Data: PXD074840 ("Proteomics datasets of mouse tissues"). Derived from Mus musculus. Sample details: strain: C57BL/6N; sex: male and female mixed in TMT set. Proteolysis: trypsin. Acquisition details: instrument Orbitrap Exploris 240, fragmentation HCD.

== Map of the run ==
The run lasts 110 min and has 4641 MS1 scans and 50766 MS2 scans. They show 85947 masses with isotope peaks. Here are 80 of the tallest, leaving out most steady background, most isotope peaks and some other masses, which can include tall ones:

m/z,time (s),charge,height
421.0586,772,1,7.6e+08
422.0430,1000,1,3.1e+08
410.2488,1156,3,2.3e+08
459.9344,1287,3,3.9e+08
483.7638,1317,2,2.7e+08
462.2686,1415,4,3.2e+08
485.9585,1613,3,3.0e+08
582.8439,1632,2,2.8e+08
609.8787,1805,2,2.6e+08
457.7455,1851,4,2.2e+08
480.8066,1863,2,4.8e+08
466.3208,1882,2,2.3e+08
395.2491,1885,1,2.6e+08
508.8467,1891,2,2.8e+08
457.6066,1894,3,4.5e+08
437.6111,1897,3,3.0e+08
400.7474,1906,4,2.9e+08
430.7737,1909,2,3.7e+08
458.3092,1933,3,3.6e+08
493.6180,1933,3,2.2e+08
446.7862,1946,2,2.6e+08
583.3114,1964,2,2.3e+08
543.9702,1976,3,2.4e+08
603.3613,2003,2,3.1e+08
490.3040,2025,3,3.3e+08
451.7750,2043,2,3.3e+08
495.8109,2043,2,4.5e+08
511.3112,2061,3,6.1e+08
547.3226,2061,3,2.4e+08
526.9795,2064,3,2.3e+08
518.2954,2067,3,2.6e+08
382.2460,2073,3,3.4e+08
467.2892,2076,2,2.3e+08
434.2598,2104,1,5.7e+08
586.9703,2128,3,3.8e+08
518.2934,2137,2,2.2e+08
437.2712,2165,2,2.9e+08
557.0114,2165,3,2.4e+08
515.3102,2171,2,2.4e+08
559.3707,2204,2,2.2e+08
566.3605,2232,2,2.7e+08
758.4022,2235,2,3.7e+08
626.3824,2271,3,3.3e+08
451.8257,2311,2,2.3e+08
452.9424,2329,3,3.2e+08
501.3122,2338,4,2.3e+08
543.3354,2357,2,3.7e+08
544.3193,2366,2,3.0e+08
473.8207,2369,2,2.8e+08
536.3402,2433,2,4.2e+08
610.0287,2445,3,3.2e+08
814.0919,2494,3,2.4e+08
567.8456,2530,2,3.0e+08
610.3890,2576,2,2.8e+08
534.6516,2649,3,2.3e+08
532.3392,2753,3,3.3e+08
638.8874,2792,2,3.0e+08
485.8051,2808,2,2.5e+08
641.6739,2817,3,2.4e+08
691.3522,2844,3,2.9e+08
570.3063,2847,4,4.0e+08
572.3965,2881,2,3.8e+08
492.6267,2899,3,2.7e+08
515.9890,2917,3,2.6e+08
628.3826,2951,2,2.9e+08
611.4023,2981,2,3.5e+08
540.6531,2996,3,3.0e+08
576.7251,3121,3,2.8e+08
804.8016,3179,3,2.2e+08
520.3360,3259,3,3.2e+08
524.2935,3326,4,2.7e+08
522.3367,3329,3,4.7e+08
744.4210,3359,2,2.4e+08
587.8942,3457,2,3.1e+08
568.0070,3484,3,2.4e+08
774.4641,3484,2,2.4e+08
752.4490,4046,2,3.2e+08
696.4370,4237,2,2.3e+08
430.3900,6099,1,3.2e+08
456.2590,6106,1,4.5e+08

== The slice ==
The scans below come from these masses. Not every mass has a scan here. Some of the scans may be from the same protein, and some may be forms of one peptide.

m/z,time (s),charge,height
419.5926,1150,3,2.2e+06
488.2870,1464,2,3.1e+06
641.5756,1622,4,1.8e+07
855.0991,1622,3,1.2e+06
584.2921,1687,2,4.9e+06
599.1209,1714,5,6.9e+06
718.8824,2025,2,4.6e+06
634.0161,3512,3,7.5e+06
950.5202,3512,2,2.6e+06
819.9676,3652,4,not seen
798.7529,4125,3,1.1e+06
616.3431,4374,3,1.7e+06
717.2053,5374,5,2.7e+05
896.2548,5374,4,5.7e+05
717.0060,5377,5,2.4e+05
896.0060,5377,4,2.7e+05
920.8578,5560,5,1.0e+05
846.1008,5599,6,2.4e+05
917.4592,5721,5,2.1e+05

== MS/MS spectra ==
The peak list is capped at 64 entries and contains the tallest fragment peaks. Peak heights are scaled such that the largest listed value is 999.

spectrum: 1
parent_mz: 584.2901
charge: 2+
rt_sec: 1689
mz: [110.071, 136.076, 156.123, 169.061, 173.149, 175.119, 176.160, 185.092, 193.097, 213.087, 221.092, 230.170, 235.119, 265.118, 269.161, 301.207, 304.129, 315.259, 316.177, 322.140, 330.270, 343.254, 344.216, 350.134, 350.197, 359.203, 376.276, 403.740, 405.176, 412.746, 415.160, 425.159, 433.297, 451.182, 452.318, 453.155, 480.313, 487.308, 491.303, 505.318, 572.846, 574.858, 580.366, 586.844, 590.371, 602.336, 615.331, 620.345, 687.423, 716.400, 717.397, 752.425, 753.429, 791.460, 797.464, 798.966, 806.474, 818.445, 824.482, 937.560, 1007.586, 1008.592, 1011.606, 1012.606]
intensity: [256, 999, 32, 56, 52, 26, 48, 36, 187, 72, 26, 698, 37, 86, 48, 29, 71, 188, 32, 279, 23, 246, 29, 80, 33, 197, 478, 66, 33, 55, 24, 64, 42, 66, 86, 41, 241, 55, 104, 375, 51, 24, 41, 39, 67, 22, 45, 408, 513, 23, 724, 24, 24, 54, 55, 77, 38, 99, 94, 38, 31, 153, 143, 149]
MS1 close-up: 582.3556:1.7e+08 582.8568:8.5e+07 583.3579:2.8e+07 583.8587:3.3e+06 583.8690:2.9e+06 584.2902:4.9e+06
ID: [+42.0106]-SGYTPDEK[+229.1629]
Confidence: 0.99
From: NADH dehydrogenase [ubiquinone] 1 beta subcomplex subunit 6 (Ndufb6, Q3UIU2)
Labelled peaks:
m/z 136.076: Y immonium
m/z 717.397: y4+
m/z 230.170: cleaved tag
m/z 376.276: y1+
m/z 620.345: y3+
m/z 505.318: y2+
m/z 322.140: a3+
m/z 359.203: y4++
m/z 193.097: internal GY-CO
m/z 818.445: y5+
m/z 265.118: internal YT
m/z 350.134: b3+
m/z 213.087: internal PD
m/z 451.182: b4+
m/z 169.061: b2-H2O+
m/z 487.308: y2-H2O+
m/z 185.092: internal PD-CO
m/z 350.197: y4-H2O++
m/z 221.092: internal GY
m/z 602.336: y3-H2O+

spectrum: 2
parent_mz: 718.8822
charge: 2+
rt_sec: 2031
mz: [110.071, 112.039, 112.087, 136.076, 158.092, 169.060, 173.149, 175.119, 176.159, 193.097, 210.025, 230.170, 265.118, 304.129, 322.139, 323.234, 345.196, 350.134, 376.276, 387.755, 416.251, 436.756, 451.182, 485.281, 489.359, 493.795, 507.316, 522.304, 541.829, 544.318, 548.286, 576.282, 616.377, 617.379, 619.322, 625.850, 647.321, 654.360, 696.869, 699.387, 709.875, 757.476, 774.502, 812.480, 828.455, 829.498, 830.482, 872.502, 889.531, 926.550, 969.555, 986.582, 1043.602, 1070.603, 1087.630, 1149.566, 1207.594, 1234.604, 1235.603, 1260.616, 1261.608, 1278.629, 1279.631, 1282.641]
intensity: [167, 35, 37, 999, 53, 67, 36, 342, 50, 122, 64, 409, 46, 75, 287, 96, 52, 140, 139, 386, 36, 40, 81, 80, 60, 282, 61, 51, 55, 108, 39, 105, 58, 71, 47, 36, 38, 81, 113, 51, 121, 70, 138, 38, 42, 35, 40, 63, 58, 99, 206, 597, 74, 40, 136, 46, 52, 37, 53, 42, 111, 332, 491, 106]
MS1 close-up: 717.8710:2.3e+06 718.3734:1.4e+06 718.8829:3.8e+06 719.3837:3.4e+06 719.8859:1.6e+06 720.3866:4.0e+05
Compared with scan 1, this peptide measures about 269.18 Da heavier. Shared peaks include scan 1's b3+ and b4+. Moved by the same mass, divided by the ion's charge: scan 1's y2+ to 774.502 (y4+ here), y3+ to 889.531 (y5+ here), y4+ to 986.582 (y6+ here), y4++ to 493.795 (y6++ here), y5+ to 1087.630 (y7+ here).
ID: [+42.0106]-SGYTPDEK[+229.1629]LR
Confidence: 0.99
From: NADH dehydrogenase [ubiquinone] 1 beta subcomplex subunit 6 (Ndufb6, Q3UIU2)
Labelled peaks:
m/z 136.076: Y immonium
m/z 986.582: y6+
m/z 230.170: cleaved tag
m/z 175.119: y1+
m/z 322.139: a3+
m/z 493.795: y6++
m/z 969.555: y6-NH3+
m/z 350.134: b3+
m/z 774.502: y4+
m/z 1087.630: y7+
m/z 709.875: precursor-H2O++
m/z 544.318: y7++
m/z 451.182: b4+
m/z 654.360: y9++
m/z 485.281: y6-NH3++
m/z 757.476: y4-NH3+
m/z 169.060: b2-H2O+
m/z 872.502: y5-NH3+
m/z 889.531: y5+
m/z 158.092: y1-NH3+
m/z 699.387: internal PDEK[+229.1629]
m/z 1149.566: b8+
m/z 265.118: internal YT
m/z 1070.603: y7-NH3+
m/z 436.756: y5-NH3++
m/z 112.087: R-NH3 immonium
m/z 625.850: y8++

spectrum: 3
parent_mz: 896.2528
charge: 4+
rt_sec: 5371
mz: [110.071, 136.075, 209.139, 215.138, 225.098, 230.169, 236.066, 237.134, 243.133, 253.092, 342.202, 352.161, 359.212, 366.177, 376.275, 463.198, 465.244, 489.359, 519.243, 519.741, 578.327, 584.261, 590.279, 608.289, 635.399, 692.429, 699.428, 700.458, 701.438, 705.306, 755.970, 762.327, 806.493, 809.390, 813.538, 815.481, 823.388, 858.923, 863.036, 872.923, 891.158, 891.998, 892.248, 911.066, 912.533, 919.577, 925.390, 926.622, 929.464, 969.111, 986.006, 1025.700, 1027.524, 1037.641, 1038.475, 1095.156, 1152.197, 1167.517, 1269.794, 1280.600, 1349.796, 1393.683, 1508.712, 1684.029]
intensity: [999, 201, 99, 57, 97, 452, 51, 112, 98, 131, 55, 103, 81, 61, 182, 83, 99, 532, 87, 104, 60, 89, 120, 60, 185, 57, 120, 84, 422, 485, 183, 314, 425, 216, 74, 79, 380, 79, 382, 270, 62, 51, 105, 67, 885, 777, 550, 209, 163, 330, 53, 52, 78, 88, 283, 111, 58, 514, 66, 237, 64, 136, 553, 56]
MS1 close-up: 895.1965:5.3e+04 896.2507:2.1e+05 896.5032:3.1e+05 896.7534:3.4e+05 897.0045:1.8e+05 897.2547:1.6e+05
ID: [+229.1629]-EC[+57.0215]AN[+0.9840]GYLELLDHVLLTLQK[+229.1629]PNPDLK[+229.1629]
Confidence: 0.99
From: Talin-1 (Tln1, P26039)
Labelled peaks:
m/z 110.071: H immonium
m/z 912.533: y6+
m/z 919.577: y12++
m/z 1508.712: b11+
m/z 925.390: b6+
m/z 489.359: y2+
m/z 1167.517: b8+
m/z 705.306: b4+
m/z 230.169: cleaved tag
m/z 806.493: y10++
m/z 701.438: y4+
m/z 863.036: y11++
m/z 823.388: b12++
m/z 969.111: y13++
m/z 762.327: b5+
m/z 1038.475: b7+
m/z 872.923: b13++
m/z 1280.600: b9+
m/z 136.075: Y immonium
m/z 635.399: y7++
m/z 755.970: y9++
m/z 376.275: y1+
m/z 929.464: b14++
m/z 1393.683: b10+
m/z 253.092: internal DH
m/z 590.279: b3+
m/z 699.428: y8++
m/z 237.134: internal HV
m/z 1095.156: y15++
m/z 892.248: precursor-NH3++++ isotope
m/z 352.161: internal DHV
m/z 465.244: internal LDHV
m/z 209.139: internal HV-CO
m/z 243.133: internal LE
m/z 225.098: internal DH-CO
m/z 1037.641: y14++
m/z 519.243: b2+
m/z 700.458: internal TLQK[+229.1629]
m/z 359.212: b1+
m/z 815.481: y5+
m/z 1027.524: b16-H2O++
m/z 911.066: y12-NH3++
m/z 1269.794: y7+
m/z 366.177: internal LDH
m/z 215.138: internal LT
m/z 342.202: internal LLD
m/z 986.006: b15++
m/z 891.998: precursor-NH3++++

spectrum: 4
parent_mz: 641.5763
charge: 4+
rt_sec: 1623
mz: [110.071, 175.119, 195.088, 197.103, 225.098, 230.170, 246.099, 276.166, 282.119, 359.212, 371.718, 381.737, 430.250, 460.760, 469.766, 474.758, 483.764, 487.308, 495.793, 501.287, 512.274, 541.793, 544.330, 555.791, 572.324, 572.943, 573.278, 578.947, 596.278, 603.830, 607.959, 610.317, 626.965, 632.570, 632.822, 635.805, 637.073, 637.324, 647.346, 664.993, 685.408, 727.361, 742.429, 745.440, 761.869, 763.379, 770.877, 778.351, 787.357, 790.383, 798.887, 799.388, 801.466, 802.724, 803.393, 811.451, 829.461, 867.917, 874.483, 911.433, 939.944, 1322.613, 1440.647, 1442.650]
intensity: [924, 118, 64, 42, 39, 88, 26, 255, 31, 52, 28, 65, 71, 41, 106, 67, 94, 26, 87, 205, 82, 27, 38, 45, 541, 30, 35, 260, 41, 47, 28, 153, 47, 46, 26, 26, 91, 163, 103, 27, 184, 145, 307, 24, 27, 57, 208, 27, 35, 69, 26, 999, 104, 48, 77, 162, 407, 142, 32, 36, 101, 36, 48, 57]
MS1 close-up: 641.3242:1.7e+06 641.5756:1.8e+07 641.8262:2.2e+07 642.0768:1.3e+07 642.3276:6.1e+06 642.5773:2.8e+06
ID: [+229.1629]-EAAALGSHGSC[+57.0215]SSEVEK[+229.1629]ETR
Confidence: 0.99
From: V-type proton ATPase subunit G 1 (Atp6v1g1, Q9CR51)
Labelled peaks:
m/z 799.388: y12++
m/z 110.071: H immonium
m/z 572.324: b4+
m/z 829.461: b7+
m/z 742.429: b6+
m/z 578.947: y13+++
m/z 276.166: y2+
m/z 770.877: y11++
m/z 501.287: b3+
m/z 685.408: b5+
m/z 637.324: precursor-NH3++++
m/z 811.451: b7-H2O+
m/z 727.361: y10++
m/z 867.917: y13++
m/z 175.119: y1+
m/z 801.466: a7+
m/z 647.346: y9++
m/z 939.944: y15++
m/z 483.764: b8++
m/z 637.073: precursor-H2O++++
m/z 230.170: cleaved tag
m/z 495.793: y6++
m/z 512.274: b9++
m/z 430.250: b2+
m/z 790.383: y12-H2O++
m/z 474.758: b8-H2O++
m/z 381.737: y4++
m/z 195.088: internal HG
m/z 763.379: b18+++
m/z 359.212: b1+
m/z 603.830: y8++
m/z 626.965: y15+++
m/z 555.791: b10++
m/z 197.103: internal SH-CO
m/z 225.098: internal SH
m/z 544.330: a4+
m/z 911.433: y14++
m/z 787.357: b14++
m/z 874.483: y5-NH3+
m/z 282.119: internal GSH
m/z 607.959: y14+++
m/z 778.351: b14-H2O++
m/z 761.869: y11-H2O++
m/z 635.805: b11++
m/z 487.308: internal EK[+229.1629]
m/z 745.440: y4-NH3+

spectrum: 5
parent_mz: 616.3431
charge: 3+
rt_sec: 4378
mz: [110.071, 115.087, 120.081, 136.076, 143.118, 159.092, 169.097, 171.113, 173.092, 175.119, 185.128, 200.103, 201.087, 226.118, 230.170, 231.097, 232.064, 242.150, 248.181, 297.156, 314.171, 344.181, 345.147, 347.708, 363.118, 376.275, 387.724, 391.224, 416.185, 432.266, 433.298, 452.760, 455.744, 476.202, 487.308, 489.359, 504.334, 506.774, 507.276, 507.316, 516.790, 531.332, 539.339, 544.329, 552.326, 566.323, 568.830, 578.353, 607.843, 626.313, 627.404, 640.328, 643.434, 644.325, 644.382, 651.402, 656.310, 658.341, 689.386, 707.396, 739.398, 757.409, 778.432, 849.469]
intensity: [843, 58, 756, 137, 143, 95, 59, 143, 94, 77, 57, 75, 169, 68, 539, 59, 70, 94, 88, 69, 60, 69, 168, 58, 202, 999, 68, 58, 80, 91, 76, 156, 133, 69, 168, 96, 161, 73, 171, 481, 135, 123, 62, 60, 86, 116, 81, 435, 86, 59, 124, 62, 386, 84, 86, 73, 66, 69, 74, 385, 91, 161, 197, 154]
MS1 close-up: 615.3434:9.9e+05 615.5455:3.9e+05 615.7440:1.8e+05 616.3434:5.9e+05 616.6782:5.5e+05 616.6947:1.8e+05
ID: VAGSVTELIQAAEAMK[+229.1629]
Confidence: 0.99
From: Talin-1 (Tln1, P26039)
Labelled peaks:
m/z 376.275: y1+
m/z 230.170: cleaved tag
m/z 507.316: y2+
m/z 578.353: y3+
m/z 707.396: y4+
m/z 778.432: y5+
m/z 757.409: b8+
m/z 849.469: y6+
m/z 143.118: a2+
m/z 171.113: b2+
m/z 739.398: b8-H2O+
m/z 644.325: b7+
m/z 689.386: y4-H2O+
m/z 344.181: internal TEL
m/z 297.156: b4-H2O+
m/z 626.313: b7-H2O+

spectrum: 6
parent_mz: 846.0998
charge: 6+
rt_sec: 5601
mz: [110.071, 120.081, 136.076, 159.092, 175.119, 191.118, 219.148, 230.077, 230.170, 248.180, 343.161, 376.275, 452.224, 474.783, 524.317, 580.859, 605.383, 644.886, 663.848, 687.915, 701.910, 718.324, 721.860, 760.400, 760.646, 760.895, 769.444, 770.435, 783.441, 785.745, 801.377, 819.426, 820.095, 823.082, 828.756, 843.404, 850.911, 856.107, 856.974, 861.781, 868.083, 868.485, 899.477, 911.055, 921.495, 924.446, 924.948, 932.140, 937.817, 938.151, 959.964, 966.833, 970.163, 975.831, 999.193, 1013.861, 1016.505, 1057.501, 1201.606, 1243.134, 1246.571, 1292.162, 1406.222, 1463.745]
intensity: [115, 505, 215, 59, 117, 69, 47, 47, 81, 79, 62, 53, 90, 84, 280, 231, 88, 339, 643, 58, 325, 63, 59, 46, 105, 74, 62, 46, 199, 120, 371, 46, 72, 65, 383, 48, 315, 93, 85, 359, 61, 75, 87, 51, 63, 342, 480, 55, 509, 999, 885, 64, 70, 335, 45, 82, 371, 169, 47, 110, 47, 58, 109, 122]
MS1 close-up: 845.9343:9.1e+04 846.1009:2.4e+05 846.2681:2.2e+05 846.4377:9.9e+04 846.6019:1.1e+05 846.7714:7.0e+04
ID: [+229.1629]-EK[+229.1629]MTVLQNYFEQNRDEVLDN[+0.9840]LLAFVC[+57.0215]DIRPEIHENYR as its M+1 isotope
Confidence: 0.45
Other contenders: [+229.1629]-EK[+229.1629]MTVLQNYFEQNRDEVLDNLLAFVC[+57.0215]DIRPEIHENYR as its M+2 isotope - 0.30; [+229.1629]-EK[+229.1629]MTVLQNYFEQN[+0.9840]RDEVLDNLLAFVC[+57.0215]DIRPEIHENYR as its M+1 isotope - 0.10; none of these - 0.15
Either deamidation, or the instrument picked a heavier isotope.
From: V-type proton ATPase subunit G 1 (Atp6v1g1, Q9CR51)
Labelled peaks under the best match:
m/z 938.151: b19+++ isotope
m/z 959.964: y15++
m/z 663.848: y10++
m/z 937.817: b19+++
m/z 120.081: F immonium
m/z 924.948: y14++ isotope
m/z 828.756: b16+++
m/z 801.377: y12++
m/z 1016.505: y16++
m/z 861.781: b17+++
m/z 924.446: y14++
m/z 644.886: b7++
m/z 701.910: b8++
m/z 850.911: y13++
m/z 524.317: b5++
m/z 580.859: b6++
m/z 136.076: Y immonium
m/z 783.441: b9++
m/z 1057.501: y8+
m/z 1463.745: b20++
m/z 785.745: b15+++
m/z 175.119: y1+
m/z 110.071: H immonium
m/z 1406.222: b19++
m/z 452.224: y3+
m/z 899.477: b18+++
m/z 856.974: b10++
m/z 474.783: b4++
m/z 1013.861: b21+++
m/z 230.170: cleaved tag
m/z 921.495: b11++
m/z 718.324: y5+
m/z 1292.162: b17++

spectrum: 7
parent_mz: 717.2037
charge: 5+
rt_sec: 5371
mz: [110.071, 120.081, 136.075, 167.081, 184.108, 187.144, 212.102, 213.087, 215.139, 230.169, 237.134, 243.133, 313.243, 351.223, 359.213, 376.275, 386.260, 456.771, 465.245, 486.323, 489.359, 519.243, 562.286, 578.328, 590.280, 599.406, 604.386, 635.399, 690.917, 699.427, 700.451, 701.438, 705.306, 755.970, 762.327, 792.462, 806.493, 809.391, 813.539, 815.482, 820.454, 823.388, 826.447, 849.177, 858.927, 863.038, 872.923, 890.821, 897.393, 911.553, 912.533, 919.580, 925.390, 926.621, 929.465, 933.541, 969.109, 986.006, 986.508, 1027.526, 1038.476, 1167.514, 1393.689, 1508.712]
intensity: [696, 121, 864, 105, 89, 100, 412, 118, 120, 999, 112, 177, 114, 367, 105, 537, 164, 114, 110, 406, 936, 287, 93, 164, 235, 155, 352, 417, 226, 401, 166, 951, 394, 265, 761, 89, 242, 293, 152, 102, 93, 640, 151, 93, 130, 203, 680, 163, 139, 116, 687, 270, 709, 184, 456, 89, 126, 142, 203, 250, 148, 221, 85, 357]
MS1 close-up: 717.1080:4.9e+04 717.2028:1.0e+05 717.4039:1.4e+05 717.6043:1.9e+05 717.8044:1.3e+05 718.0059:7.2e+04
The same neutral mass as scan 3, at another charge and at about the same time. The peaks in common include that scan's y6+, y7++, y8++, y9++, y10++, y11++, y12++ and y13++.
ID: [+229.1629]-EC[+57.0215]AN[+0.9840]GYLELLDHVLLTLQK[+229.1629]PNPDLK[+229.1629]
Confidence: 0.99
From: Talin-1 (Tln1, P26039)
Labelled peaks:
m/z 230.169: cleaved tag
m/z 701.438: y4+
m/z 489.359: y2+
m/z 136.075: Y immonium
m/z 762.327: b5+
m/z 925.390: b6+
m/z 110.071: H immonium
m/z 912.533: y6+
m/z 872.923: b13++
m/z 823.388: b12++
m/z 376.275: y1+
m/z 929.465: b14++
m/z 635.399: y7++
m/z 212.102: internal PN
m/z 486.323: internal QK[+229.1629]
m/z 699.427: y8++
m/z 705.306: b4+
m/z 351.223: y4++
m/z 1508.712: b11+
m/z 604.386: y3+
m/z 519.243: b2+
m/z 919.580: y12++
m/z 755.970: y9++
m/z 1027.526: b16-H2O++
m/z 806.493: y10++
m/z 590.280: b3+
m/z 690.917: y8-NH3++
m/z 1167.514: b8+
m/z 986.508: b15++ isotope
m/z 863.038: y11++
m/z 243.133: internal LE
m/z 700.451: internal TLQK[+229.1629]
m/z 890.821: b19+++
m/z 599.406: internal LQK[+229.1629]
m/z 1038.476: b7+
m/z 986.006: b15++
m/z 897.393: a6+
m/z 969.109: y13++
m/z 215.139: internal LT
m/z 213.087: internal PD
m/z 456.771: y6++
m/z 237.134: internal HV
m/z 465.245: internal LDHV
m/z 359.213: b1+
m/z 815.482: y5+
m/z 187.144: internal LT-CO
m/z 562.286: a3+
m/z 184.108: internal PN-CO
m/z 1393.689: b10+

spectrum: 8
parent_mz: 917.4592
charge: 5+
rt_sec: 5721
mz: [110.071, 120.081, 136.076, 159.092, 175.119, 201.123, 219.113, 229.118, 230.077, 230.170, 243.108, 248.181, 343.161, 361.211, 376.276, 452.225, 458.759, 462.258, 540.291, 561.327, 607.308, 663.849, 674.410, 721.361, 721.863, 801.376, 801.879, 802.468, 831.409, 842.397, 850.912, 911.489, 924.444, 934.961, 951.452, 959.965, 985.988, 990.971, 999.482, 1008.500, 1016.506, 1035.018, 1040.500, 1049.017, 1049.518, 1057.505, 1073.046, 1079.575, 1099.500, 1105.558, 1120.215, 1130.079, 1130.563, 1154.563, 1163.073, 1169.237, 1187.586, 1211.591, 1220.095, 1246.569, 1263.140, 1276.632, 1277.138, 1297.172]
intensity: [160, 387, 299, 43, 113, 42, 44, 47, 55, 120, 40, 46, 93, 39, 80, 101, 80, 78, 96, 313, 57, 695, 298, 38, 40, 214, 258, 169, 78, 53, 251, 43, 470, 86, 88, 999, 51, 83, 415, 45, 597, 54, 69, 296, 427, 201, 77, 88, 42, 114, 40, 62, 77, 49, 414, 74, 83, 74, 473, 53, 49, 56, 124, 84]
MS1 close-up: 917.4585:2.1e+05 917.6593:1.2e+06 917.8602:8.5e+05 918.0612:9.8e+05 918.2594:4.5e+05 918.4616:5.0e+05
ID: [+229.1629]-MTVLQNYFEQNRDEVLDNLLAFVC[+57.0215]DIRPEIHENYR
Confidence: 0.99
From: V-type proton ATPase subunit G 1 (Atp6v1g1, Q9CR51)
Labelled peaks:
m/z 959.965: y15++
m/z 663.849: y10++
m/z 1016.506: y16++
m/z 1220.095: b18++
m/z 924.444: y14++
m/z 1049.518: b15++ isotope
m/z 999.482: b14++
m/z 1163.073: b17++
m/z 120.081: F immonium
m/z 561.327: b3+
m/z 136.076: Y immonium
m/z 674.410: b4+
m/z 1049.017: b15++
m/z 801.879: y12++ isotope
m/z 850.912: y13++
m/z 801.376: y12++
m/z 1057.505: y8+
m/z 802.468: b5+
m/z 110.071: H immonium
m/z 1277.138: b19++ isotope
m/z 230.170: cleaved tag
m/z 1105.558: b16++
m/z 175.119: y1+
m/z 452.225: y3+
m/z 343.161: internal LDN
m/z 951.452: y15-NH3++
m/z 1079.575: b7+
m/z 934.961: b13++
m/z 990.971: b14-NH3++
m/z 1187.586: y19++
m/z 462.258: b2+
m/z 831.409: y6+
m/z 1073.046: y17++
m/z 1211.591: b18-NH3++
m/z 1040.500: b15-NH3++
m/z 1130.079: y18++
m/z 607.308: y9++
m/z 1276.632: b19++
m/z 230.077: internal DN
m/z 842.397: y13-NH3++
m/z 1154.563: b17-NH3++
m/z 229.118: internal EV
m/z 219.113: internal AF
m/z 201.123: internal TV
m/z 243.108: internal QN
m/z 721.863: y11++ isotope
m/z 361.211: b1+
m/z 721.361: y11++

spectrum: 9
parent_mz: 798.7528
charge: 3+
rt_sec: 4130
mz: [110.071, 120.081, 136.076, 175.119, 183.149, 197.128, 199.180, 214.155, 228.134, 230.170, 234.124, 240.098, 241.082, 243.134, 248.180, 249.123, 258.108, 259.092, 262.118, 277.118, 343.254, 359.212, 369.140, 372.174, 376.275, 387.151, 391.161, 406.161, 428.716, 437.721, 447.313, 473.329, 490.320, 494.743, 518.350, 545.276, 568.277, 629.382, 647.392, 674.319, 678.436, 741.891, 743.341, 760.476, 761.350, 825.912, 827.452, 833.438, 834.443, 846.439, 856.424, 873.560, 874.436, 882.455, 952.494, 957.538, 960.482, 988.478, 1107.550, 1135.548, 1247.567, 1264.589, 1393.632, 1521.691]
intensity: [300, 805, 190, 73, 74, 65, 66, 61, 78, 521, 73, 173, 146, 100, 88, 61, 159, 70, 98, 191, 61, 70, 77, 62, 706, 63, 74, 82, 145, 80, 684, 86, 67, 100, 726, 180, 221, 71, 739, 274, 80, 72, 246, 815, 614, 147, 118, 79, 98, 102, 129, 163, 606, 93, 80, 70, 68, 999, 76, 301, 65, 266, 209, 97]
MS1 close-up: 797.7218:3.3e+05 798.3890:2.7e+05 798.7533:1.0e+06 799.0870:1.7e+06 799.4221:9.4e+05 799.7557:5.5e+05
ID: [+229.1629]-EADESLNFEEQILEAAK[+229.1629]
Confidence: 0.99
From: Talin-1 (Tln1, P26039)
Labelled peaks:
m/z 988.478: b7+
m/z 760.476: y5+
m/z 120.081: F immonium
m/z 647.392: y4+
m/z 518.350: y3+
m/z 376.275: y1+
m/z 447.313: y2+
m/z 761.350: b5+
m/z 874.436: b6+
m/z 230.170: cleaved tag
m/z 1135.548: b8+
m/z 674.319: b4+
m/z 1264.589: b9+
m/z 743.341: b5-H2O+
m/z 1393.632: b10+
m/z 277.118: internal FE
m/z 545.276: b3+
m/z 240.098: internal EQ-H2O
m/z 873.560: y6+
m/z 258.108: internal EQ
m/z 241.082: internal EE-H2O
m/z 856.424: b6-H2O+
m/z 846.439: a6+
m/z 243.134: internal LE
m/z 262.118: internal NF
m/z 1521.691: b11+
m/z 406.161: internal FEE
m/z 228.134: internal LN
m/z 369.140: internal EEQ-H2O
m/z 1107.550: a8+
m/z 391.161: internal NFE
m/z 234.124: internal NF-CO
m/z 629.382: y4-H2O+
m/z 259.092: internal EE
m/z 359.212: b1+
m/z 960.482: a7+
m/z 1247.567: b9-NH3+
m/z 387.151: internal EEQ
m/z 249.123: internal FE-CO

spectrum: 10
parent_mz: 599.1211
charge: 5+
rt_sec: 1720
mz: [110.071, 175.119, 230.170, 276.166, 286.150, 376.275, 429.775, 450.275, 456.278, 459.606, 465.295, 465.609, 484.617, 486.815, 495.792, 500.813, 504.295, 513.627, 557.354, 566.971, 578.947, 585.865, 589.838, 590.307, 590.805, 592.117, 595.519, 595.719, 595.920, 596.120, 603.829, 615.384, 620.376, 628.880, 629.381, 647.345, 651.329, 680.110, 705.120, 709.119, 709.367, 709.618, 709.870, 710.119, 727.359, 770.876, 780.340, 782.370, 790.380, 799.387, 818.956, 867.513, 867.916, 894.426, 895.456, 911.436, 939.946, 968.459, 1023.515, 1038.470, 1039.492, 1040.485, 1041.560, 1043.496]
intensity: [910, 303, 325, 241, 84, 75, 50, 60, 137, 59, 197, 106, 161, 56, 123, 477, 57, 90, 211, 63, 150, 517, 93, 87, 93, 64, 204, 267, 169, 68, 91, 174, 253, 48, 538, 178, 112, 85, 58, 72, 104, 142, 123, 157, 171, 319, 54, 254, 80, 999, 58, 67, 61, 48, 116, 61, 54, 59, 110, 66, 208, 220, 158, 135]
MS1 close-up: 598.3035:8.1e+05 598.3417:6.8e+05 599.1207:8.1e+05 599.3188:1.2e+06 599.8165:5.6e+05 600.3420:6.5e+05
Against scan 4, the neutral mass is about 428.29 Da heavier. Recurring here: scan 4's y9++, y10++, y11++, y12++, y13++, y13+++, y14++ and y15++.
ID: [+229.1629]-AK[+229.1629]EAAALGSHGSC[+57.0215]SSEVEK[+229.1629]ETR
Confidence: 0.99
From: V-type proton ATPase subunit G 1 (Atp6v1g1, Q9CR51)
Labelled peaks:
m/z 799.387: y12++
m/z 110.071: H immonium
m/z 629.381: b9++
m/z 585.865: b8++
m/z 500.813: b6++
m/z 230.170: cleaved tag
m/z 770.876: y11++
m/z 175.119: y1+
m/z 595.719: precursor-NH3^5
m/z 620.376: b9-H2O++
m/z 276.166: y2+
m/z 557.354: b7++
m/z 595.519: precursor-H2O^5
m/z 465.295: b5++
m/z 647.345: y9++
m/z 727.359: y10++
m/z 595.920: precursor-NH3^5 isotope
m/z 484.617: b11+++
m/z 578.947: y13+++
m/z 495.792: y6++
m/z 465.609: b10+++
m/z 603.829: y8++
m/z 513.627: b12+++
m/z 790.380: y12-H2O++
m/z 596.120: precursor-NH3^5 2nd isotope
m/z 566.971: b13+++
m/z 867.916: y13++
m/z 911.436: y14++
m/z 939.946: y15++
m/z 429.775: b4++

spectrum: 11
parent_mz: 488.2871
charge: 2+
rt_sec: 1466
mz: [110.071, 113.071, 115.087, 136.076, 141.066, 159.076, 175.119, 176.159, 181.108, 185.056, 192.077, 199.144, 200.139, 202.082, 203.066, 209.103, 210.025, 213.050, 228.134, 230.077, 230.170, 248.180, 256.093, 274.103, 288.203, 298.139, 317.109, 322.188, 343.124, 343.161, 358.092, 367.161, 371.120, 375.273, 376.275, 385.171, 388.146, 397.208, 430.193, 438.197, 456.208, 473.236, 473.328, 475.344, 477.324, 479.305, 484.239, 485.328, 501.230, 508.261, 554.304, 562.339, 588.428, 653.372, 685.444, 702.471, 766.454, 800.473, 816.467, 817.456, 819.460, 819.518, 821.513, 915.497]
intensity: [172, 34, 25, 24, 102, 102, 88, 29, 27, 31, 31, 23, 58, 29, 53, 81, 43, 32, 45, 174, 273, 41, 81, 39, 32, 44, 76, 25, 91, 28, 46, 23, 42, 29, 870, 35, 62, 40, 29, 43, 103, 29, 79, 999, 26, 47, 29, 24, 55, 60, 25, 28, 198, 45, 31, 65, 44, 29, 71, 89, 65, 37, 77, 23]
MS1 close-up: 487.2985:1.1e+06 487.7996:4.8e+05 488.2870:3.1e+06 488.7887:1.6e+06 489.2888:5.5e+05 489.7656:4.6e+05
ID: ASDNLVK[+229.1629]
Confidence: 0.98
From: Talin-1 (Tln1, P26039)
Labelled peaks:
m/z 475.344: y2+
m/z 376.275: y1+
m/z 230.170: cleaved tag
m/z 588.428: y3+
m/z 230.077: internal DN
m/z 159.076: b2+
m/z 141.066: b2-H2O+
m/z 256.093: b3-H2O+
m/z 317.109: internal SDN
m/z 702.471: y4+
m/z 388.146: b4+
m/z 200.139: internal NL-CO
m/z 501.230: b5+
m/z 203.066: internal SD
m/z 228.134: internal NL
m/z 371.120: b4-NH3+
m/z 274.103: b3+
m/z 685.444: y4-NH3+
m/z 185.056: internal SD-H2O
m/z 800.473: y5-NH3+
m/z 473.236: a5+
m/z 430.193: internal SDNL
m/z 202.082: internal DN-CO
m/z 343.161: internal DNL

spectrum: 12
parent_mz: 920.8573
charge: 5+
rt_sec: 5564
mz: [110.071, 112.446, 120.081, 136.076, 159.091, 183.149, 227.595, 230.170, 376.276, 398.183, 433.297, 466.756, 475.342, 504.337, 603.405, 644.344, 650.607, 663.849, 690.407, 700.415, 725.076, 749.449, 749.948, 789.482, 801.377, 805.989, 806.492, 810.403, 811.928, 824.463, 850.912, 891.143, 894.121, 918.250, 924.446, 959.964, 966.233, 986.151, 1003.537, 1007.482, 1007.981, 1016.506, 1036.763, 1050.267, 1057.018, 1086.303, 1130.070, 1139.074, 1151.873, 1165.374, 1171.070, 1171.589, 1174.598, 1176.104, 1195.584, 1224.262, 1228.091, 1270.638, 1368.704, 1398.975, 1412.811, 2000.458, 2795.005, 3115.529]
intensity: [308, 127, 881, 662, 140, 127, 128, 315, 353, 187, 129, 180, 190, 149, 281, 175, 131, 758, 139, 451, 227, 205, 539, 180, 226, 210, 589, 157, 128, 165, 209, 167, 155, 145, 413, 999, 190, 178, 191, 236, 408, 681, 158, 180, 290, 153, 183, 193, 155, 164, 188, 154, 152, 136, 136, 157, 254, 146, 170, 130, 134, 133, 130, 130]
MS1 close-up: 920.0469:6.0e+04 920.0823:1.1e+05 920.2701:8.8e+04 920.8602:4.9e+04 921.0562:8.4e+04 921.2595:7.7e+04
ID: [+229.1629]-M[+15.9949]TVLQNYFEQNRDEVLDNLLAFVC[+57.0215]DIRPEIHENYR as its M+1 isotope
Confidence: 0.90
From: V-type proton ATPase subunit G 1 (Atp6v1g1, Q9CR51)
Labelled peaks:
m/z 959.964: y15++
m/z 120.081: F immonium
m/z 663.849: y10++
m/z 1016.506: y16++
m/z 136.076: Y immonium
m/z 924.446: y14++
m/z 1007.981: b14++ isotope
m/z 230.170: cleaved tag
m/z 110.071: H immonium
m/z 1057.018: b15++
m/z 1228.091: b18++
m/z 1007.482: b14++
m/z 801.377: y12++
m/z 850.912: y13++
m/z 1171.070: b17++
m/z 1130.070: y18++
m/z 690.407: b4+

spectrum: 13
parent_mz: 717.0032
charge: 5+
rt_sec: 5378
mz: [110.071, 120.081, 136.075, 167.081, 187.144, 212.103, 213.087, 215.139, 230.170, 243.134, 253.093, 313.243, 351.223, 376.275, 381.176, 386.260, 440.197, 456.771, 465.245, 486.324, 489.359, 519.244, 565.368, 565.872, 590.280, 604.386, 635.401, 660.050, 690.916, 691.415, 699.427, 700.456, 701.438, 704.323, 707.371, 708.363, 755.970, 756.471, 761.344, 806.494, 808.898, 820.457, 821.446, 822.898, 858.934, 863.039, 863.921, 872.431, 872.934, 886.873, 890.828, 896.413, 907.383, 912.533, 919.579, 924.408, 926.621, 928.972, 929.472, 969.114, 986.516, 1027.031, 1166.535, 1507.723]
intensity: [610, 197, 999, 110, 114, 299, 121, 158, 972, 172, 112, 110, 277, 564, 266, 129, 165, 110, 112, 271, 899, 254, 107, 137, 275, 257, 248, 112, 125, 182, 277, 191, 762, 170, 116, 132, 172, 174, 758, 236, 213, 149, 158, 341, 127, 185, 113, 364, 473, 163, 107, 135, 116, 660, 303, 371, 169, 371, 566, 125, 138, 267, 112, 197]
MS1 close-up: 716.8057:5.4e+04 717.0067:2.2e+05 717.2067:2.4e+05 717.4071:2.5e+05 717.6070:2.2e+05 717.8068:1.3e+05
Against scan 3, the neutral mass is about 1.00 Da lighter. Shared peaks include that scan's y6+, y7++, y8++, y9++, y10++, y11++, y12++ and y13++. Shifted by that mass, divided by the ion's charge: scan 3's b6+ to 924.408, b8+ to 1166.535, b11+ to 1507.723, b12++ to 822.898, b13++ to 872.431.
ID: [+229.1629]-EC[+57.0215]ANGYLELLDHVLLTLQK[+229.1629]PNPDLK[+229.1629]
Confidence: 0.99
From: Talin-1 (Tln1, P26039)
Labelled peaks:
m/z 136.075: Y immonium
m/z 230.170: cleaved tag
m/z 489.359: y2+
m/z 701.438: y4+
m/z 761.344: b5+
m/z 912.533: y6+
m/z 110.071: H immonium
m/z 929.472: b14++ isotope
m/z 376.275: y1+
m/z 872.934: b13++ isotope
m/z 928.972: b14++
m/z 924.408: b6+
m/z 872.431: b13++
m/z 822.898: b12++
m/z 919.579: y12++
m/z 212.103: internal PN
m/z 351.223: y4++
m/z 699.427: y8++
m/z 590.280: b3+
m/z 486.324: internal QK[+229.1629]
m/z 1027.031: b16-H2O++
m/z 604.386: y3+
m/z 519.244: b2+
m/z 635.401: y7++
m/z 806.494: y10++
m/z 1507.723: b11+
m/z 700.456: internal TLQK[+229.1629]
m/z 863.039: y11++
m/z 691.415: y8-NH3++ isotope
m/z 756.471: y9++ isotope
m/z 243.134: internal LE
m/z 755.970: y9++
m/z 704.323: b4+
m/z 215.139: internal LT
m/z 896.413: a6+
m/z 969.114: y13++
m/z 690.916: y8-NH3++
m/z 213.087: internal PD
m/z 907.383: b6-NH3+
m/z 187.144: internal LT-CO
m/z 863.921: b13-NH3++
m/z 253.093: internal DH
m/z 1166.535: b8+
m/z 465.245: internal LDHV
m/z 456.771: y6++

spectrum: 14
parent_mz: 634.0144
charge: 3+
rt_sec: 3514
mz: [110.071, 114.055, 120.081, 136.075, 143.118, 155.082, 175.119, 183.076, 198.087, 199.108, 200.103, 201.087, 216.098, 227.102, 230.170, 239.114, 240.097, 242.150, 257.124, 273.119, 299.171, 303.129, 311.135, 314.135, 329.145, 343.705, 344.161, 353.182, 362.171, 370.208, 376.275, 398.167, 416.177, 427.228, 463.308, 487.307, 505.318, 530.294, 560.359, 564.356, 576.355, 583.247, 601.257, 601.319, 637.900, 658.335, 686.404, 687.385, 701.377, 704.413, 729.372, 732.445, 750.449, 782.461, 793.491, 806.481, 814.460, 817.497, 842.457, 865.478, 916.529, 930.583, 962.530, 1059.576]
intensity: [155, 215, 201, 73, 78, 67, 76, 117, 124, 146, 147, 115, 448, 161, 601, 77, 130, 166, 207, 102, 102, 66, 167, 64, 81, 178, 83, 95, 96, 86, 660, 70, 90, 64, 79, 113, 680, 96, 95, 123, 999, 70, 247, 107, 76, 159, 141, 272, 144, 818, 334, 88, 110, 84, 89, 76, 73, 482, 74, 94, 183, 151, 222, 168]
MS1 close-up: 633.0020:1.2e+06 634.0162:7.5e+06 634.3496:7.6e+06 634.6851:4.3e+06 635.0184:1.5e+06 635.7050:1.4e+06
ID: [+42.0106]-ASQSQGIQQLLQAEK[+229.1629]
Confidence: 0.99
From: V-type proton ATPase subunit G 1 (Atp6v1g1, Q9CR51)
Labelled peaks:
m/z 576.355: y3+
m/z 704.413: y4+
m/z 505.318: y2+
m/z 376.275: y1+
m/z 230.170: cleaved tag
m/z 817.497: y5+
m/z 216.098: internal SQ
m/z 687.385: y4-NH3+
m/z 601.257: b6+
m/z 114.055: b1+
m/z 257.124: internal QQ
m/z 343.705: y4-H2O++
m/z 311.135: b3-H2O+
m/z 242.150: internal IQ
m/z 930.583: y6+
m/z 200.103: internal QA
m/z 686.404: y4-H2O+
m/z 198.087: internal SQ-H2O
m/z 183.076: b2-H2O+
m/z 201.087: b2+
m/z 487.307: y2-H2O+
m/z 299.171: internal QGI
m/z 273.119: internal SQG
m/z 416.177: b4+
m/z 370.208: internal IQQ
m/z 329.145: b3+
m/z 583.247: b6-H2O+
m/z 398.167: b4-H2O+
m/z 303.129: internal SQS
m/z 427.228: internal QGIQ

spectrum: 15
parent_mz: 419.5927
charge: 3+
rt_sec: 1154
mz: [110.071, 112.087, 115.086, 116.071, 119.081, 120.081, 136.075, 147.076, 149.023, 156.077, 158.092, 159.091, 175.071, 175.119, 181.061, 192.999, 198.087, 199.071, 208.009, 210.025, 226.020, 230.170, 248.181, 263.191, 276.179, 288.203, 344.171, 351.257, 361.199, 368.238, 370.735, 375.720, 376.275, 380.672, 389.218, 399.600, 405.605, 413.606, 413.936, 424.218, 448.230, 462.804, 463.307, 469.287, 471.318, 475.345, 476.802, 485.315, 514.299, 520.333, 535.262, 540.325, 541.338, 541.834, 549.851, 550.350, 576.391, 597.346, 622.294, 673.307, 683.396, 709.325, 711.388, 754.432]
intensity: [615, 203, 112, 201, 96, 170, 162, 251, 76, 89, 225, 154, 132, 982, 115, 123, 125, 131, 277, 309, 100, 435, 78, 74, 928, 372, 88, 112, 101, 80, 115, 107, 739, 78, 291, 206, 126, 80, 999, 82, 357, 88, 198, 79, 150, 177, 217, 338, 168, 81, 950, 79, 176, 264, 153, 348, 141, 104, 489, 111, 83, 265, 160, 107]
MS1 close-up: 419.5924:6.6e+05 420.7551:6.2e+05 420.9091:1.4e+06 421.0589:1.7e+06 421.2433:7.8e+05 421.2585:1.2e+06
ID: RLQAAGNAVK[+229.1629]
Confidence: 0.90
From: Talin-1 (Tln1, P26039)
Labelled peaks:
m/z 376.275: y1+
m/z 230.170: cleaved tag
m/z 112.087: R-NH3 immonium
m/z 475.345: y2+
m/z 711.388: b7+
m/z 597.346: b6+
m/z 683.396: a7+
m/z 469.287: b4+
m/z 540.325: b5+

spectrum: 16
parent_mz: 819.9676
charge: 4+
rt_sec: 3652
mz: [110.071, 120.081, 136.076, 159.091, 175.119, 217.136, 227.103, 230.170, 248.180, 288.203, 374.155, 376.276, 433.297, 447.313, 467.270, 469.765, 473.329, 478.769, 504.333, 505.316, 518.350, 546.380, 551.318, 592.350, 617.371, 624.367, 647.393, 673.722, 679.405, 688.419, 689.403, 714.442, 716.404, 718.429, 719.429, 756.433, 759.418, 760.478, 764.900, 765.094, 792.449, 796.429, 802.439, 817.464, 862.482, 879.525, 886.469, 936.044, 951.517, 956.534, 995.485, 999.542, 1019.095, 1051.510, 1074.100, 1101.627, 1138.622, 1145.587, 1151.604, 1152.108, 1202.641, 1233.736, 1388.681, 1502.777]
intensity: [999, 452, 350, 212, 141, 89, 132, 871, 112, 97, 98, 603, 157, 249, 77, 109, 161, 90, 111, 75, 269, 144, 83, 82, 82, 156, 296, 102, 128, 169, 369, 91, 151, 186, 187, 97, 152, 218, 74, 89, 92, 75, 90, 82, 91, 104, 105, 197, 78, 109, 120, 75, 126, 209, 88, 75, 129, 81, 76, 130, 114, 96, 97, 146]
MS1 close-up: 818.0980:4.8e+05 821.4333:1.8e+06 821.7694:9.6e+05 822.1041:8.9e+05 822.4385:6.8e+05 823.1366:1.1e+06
Compared with scan 9, this peptide measures about 882.60 Da heavier. The peaks in common include that scan's y1+, y2+, y3+, y4+ and y5+.
ID: [+229.1629]-AK[+229.1629]PK[+229.1629]EADESLNFEEQILEAAK[+229.1629]
Confidence: 0.99
From: Talin-1 (Tln1, P26039)
Labelled peaks:
m/z 230.170: cleaved tag
m/z 376.276: y1+
m/z 120.081: F immonium
m/z 647.393: y4+
m/z 518.350: y3+
m/z 447.313: y2+
m/z 760.478: y5+
m/z 936.044: b11++
m/z 624.367: b11+++
m/z 759.418: b14+++
m/z 716.404: b13+++
m/z 1138.622: b14++
m/z 1202.641: b15++
m/z 714.442: b7++
m/z 1074.100: b13++

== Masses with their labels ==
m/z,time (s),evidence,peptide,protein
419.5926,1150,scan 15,RLQAAGNAVK[+229.1629],Tln1
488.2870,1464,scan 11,ASDNLVK[+229.1629],Tln1
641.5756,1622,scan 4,[+229.1629]-EAAALGSHGSC[+57.0215]SSEVEK[+229.1629]ETR,Atp6v1g1
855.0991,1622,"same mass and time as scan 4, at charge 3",[+229.1629]-EAAALGSHGSC[+57.0215]SSEVEK[+229.1629]ETR,Atp6v1g1
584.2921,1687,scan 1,[+42.0106]-SGYTPDEK[+229.1629],Ndufb6
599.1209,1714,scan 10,[+229.1629]-AK[+229.1629]EAAALGSHGSC[+57.0215]SSEVEK[+229.1629]ETR,Atp6v1g1
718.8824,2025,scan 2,[+42.0106]-SGYTPDEK[+229.1629]LR,Ndufb6
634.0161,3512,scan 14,[+42.0106]-ASQSQGIQQLLQAEK[+229.1629],Atp6v1g1
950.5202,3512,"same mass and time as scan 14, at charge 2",[+42.0106]-ASQSQGIQQLLQAEK[+229.1629],Atp6v1g1
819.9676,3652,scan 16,[+229.1629]-AK[+229.1629]PK[+229.1629]EADESLNFEEQILEAAK[+229.1629],Tln1
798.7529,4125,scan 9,[+229.1629]-EADESLNFEEQILEAAK[+229.1629],Tln1
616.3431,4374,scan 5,VAGSVTELIQAAEAMK[+229.1629],Tln1
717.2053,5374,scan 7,[+229.1629]-EC[+57.0215]AN[+0.9840]GYLELLDHVLLTLQK[+229.1629]PNPDLK[+229.1629],Tln1
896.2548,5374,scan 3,[+229.1629]-EC[+57.0215]AN[+0.9840]GYLELLDHVLLTLQK[+229.1629]PNPDLK[+229.1629],Tln1
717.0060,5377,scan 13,[+229.1629]-EC[+57.0215]ANGYLELLDHVLLTLQK[+229.1629]PNPDLK[+229.1629],Tln1
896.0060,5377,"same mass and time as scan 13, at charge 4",[+229.1629]-EC[+57.0215]ANGYLELLDHVLLTLQK[+229.1629]PNPDLK[+229.1629],Tln1
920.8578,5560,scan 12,[+229.1629]-M[+15.9949]TVLQNYFEQNRDEVLDNLLAFVC[+57.0215]DIRPEIHENYR as its M+1 isotope,Atp6v1g1
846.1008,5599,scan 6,[+229.1629]-EK[+229.1629]MTVLQNYFEQNRDEVLDN[+0.9840]LLAFVC[+57.0215]DIRPEIHENYR as its M+1 isotope (uncertain),Atp6v1g1
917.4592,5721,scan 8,[+229.1629]-MTVLQNYFEQNRDEVLDNLLAFVC[+57.0215]DIRPEIHENYR,Atp6v1g1

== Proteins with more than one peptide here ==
- Scans 1 and 2: 2 peptides of NADH dehydrogenase [ubiquinone] 1 beta subcomplex subunit 6 (Ndufb6, Q3UIU2). These scans cover residues 2-11 of its 128 residues.
- Scans 3, 5, 7, 9, 11, 13, 15 and 16: 6 peptides of Talin-1 (Tln1, P26039). These scans cover residues 2242-2266, 2276-2291, 2330-2350, 2455-2464 and 2466-2472 of its 2541 residues.
- Scans 4, 6, 8, 10, 12 and 14: 5 peptides of V-type proton ATPase subunit G 1 (Atp6v1g1, Q9CR51). These scans cover residues 2-16 and 57-115 of its 118 residues.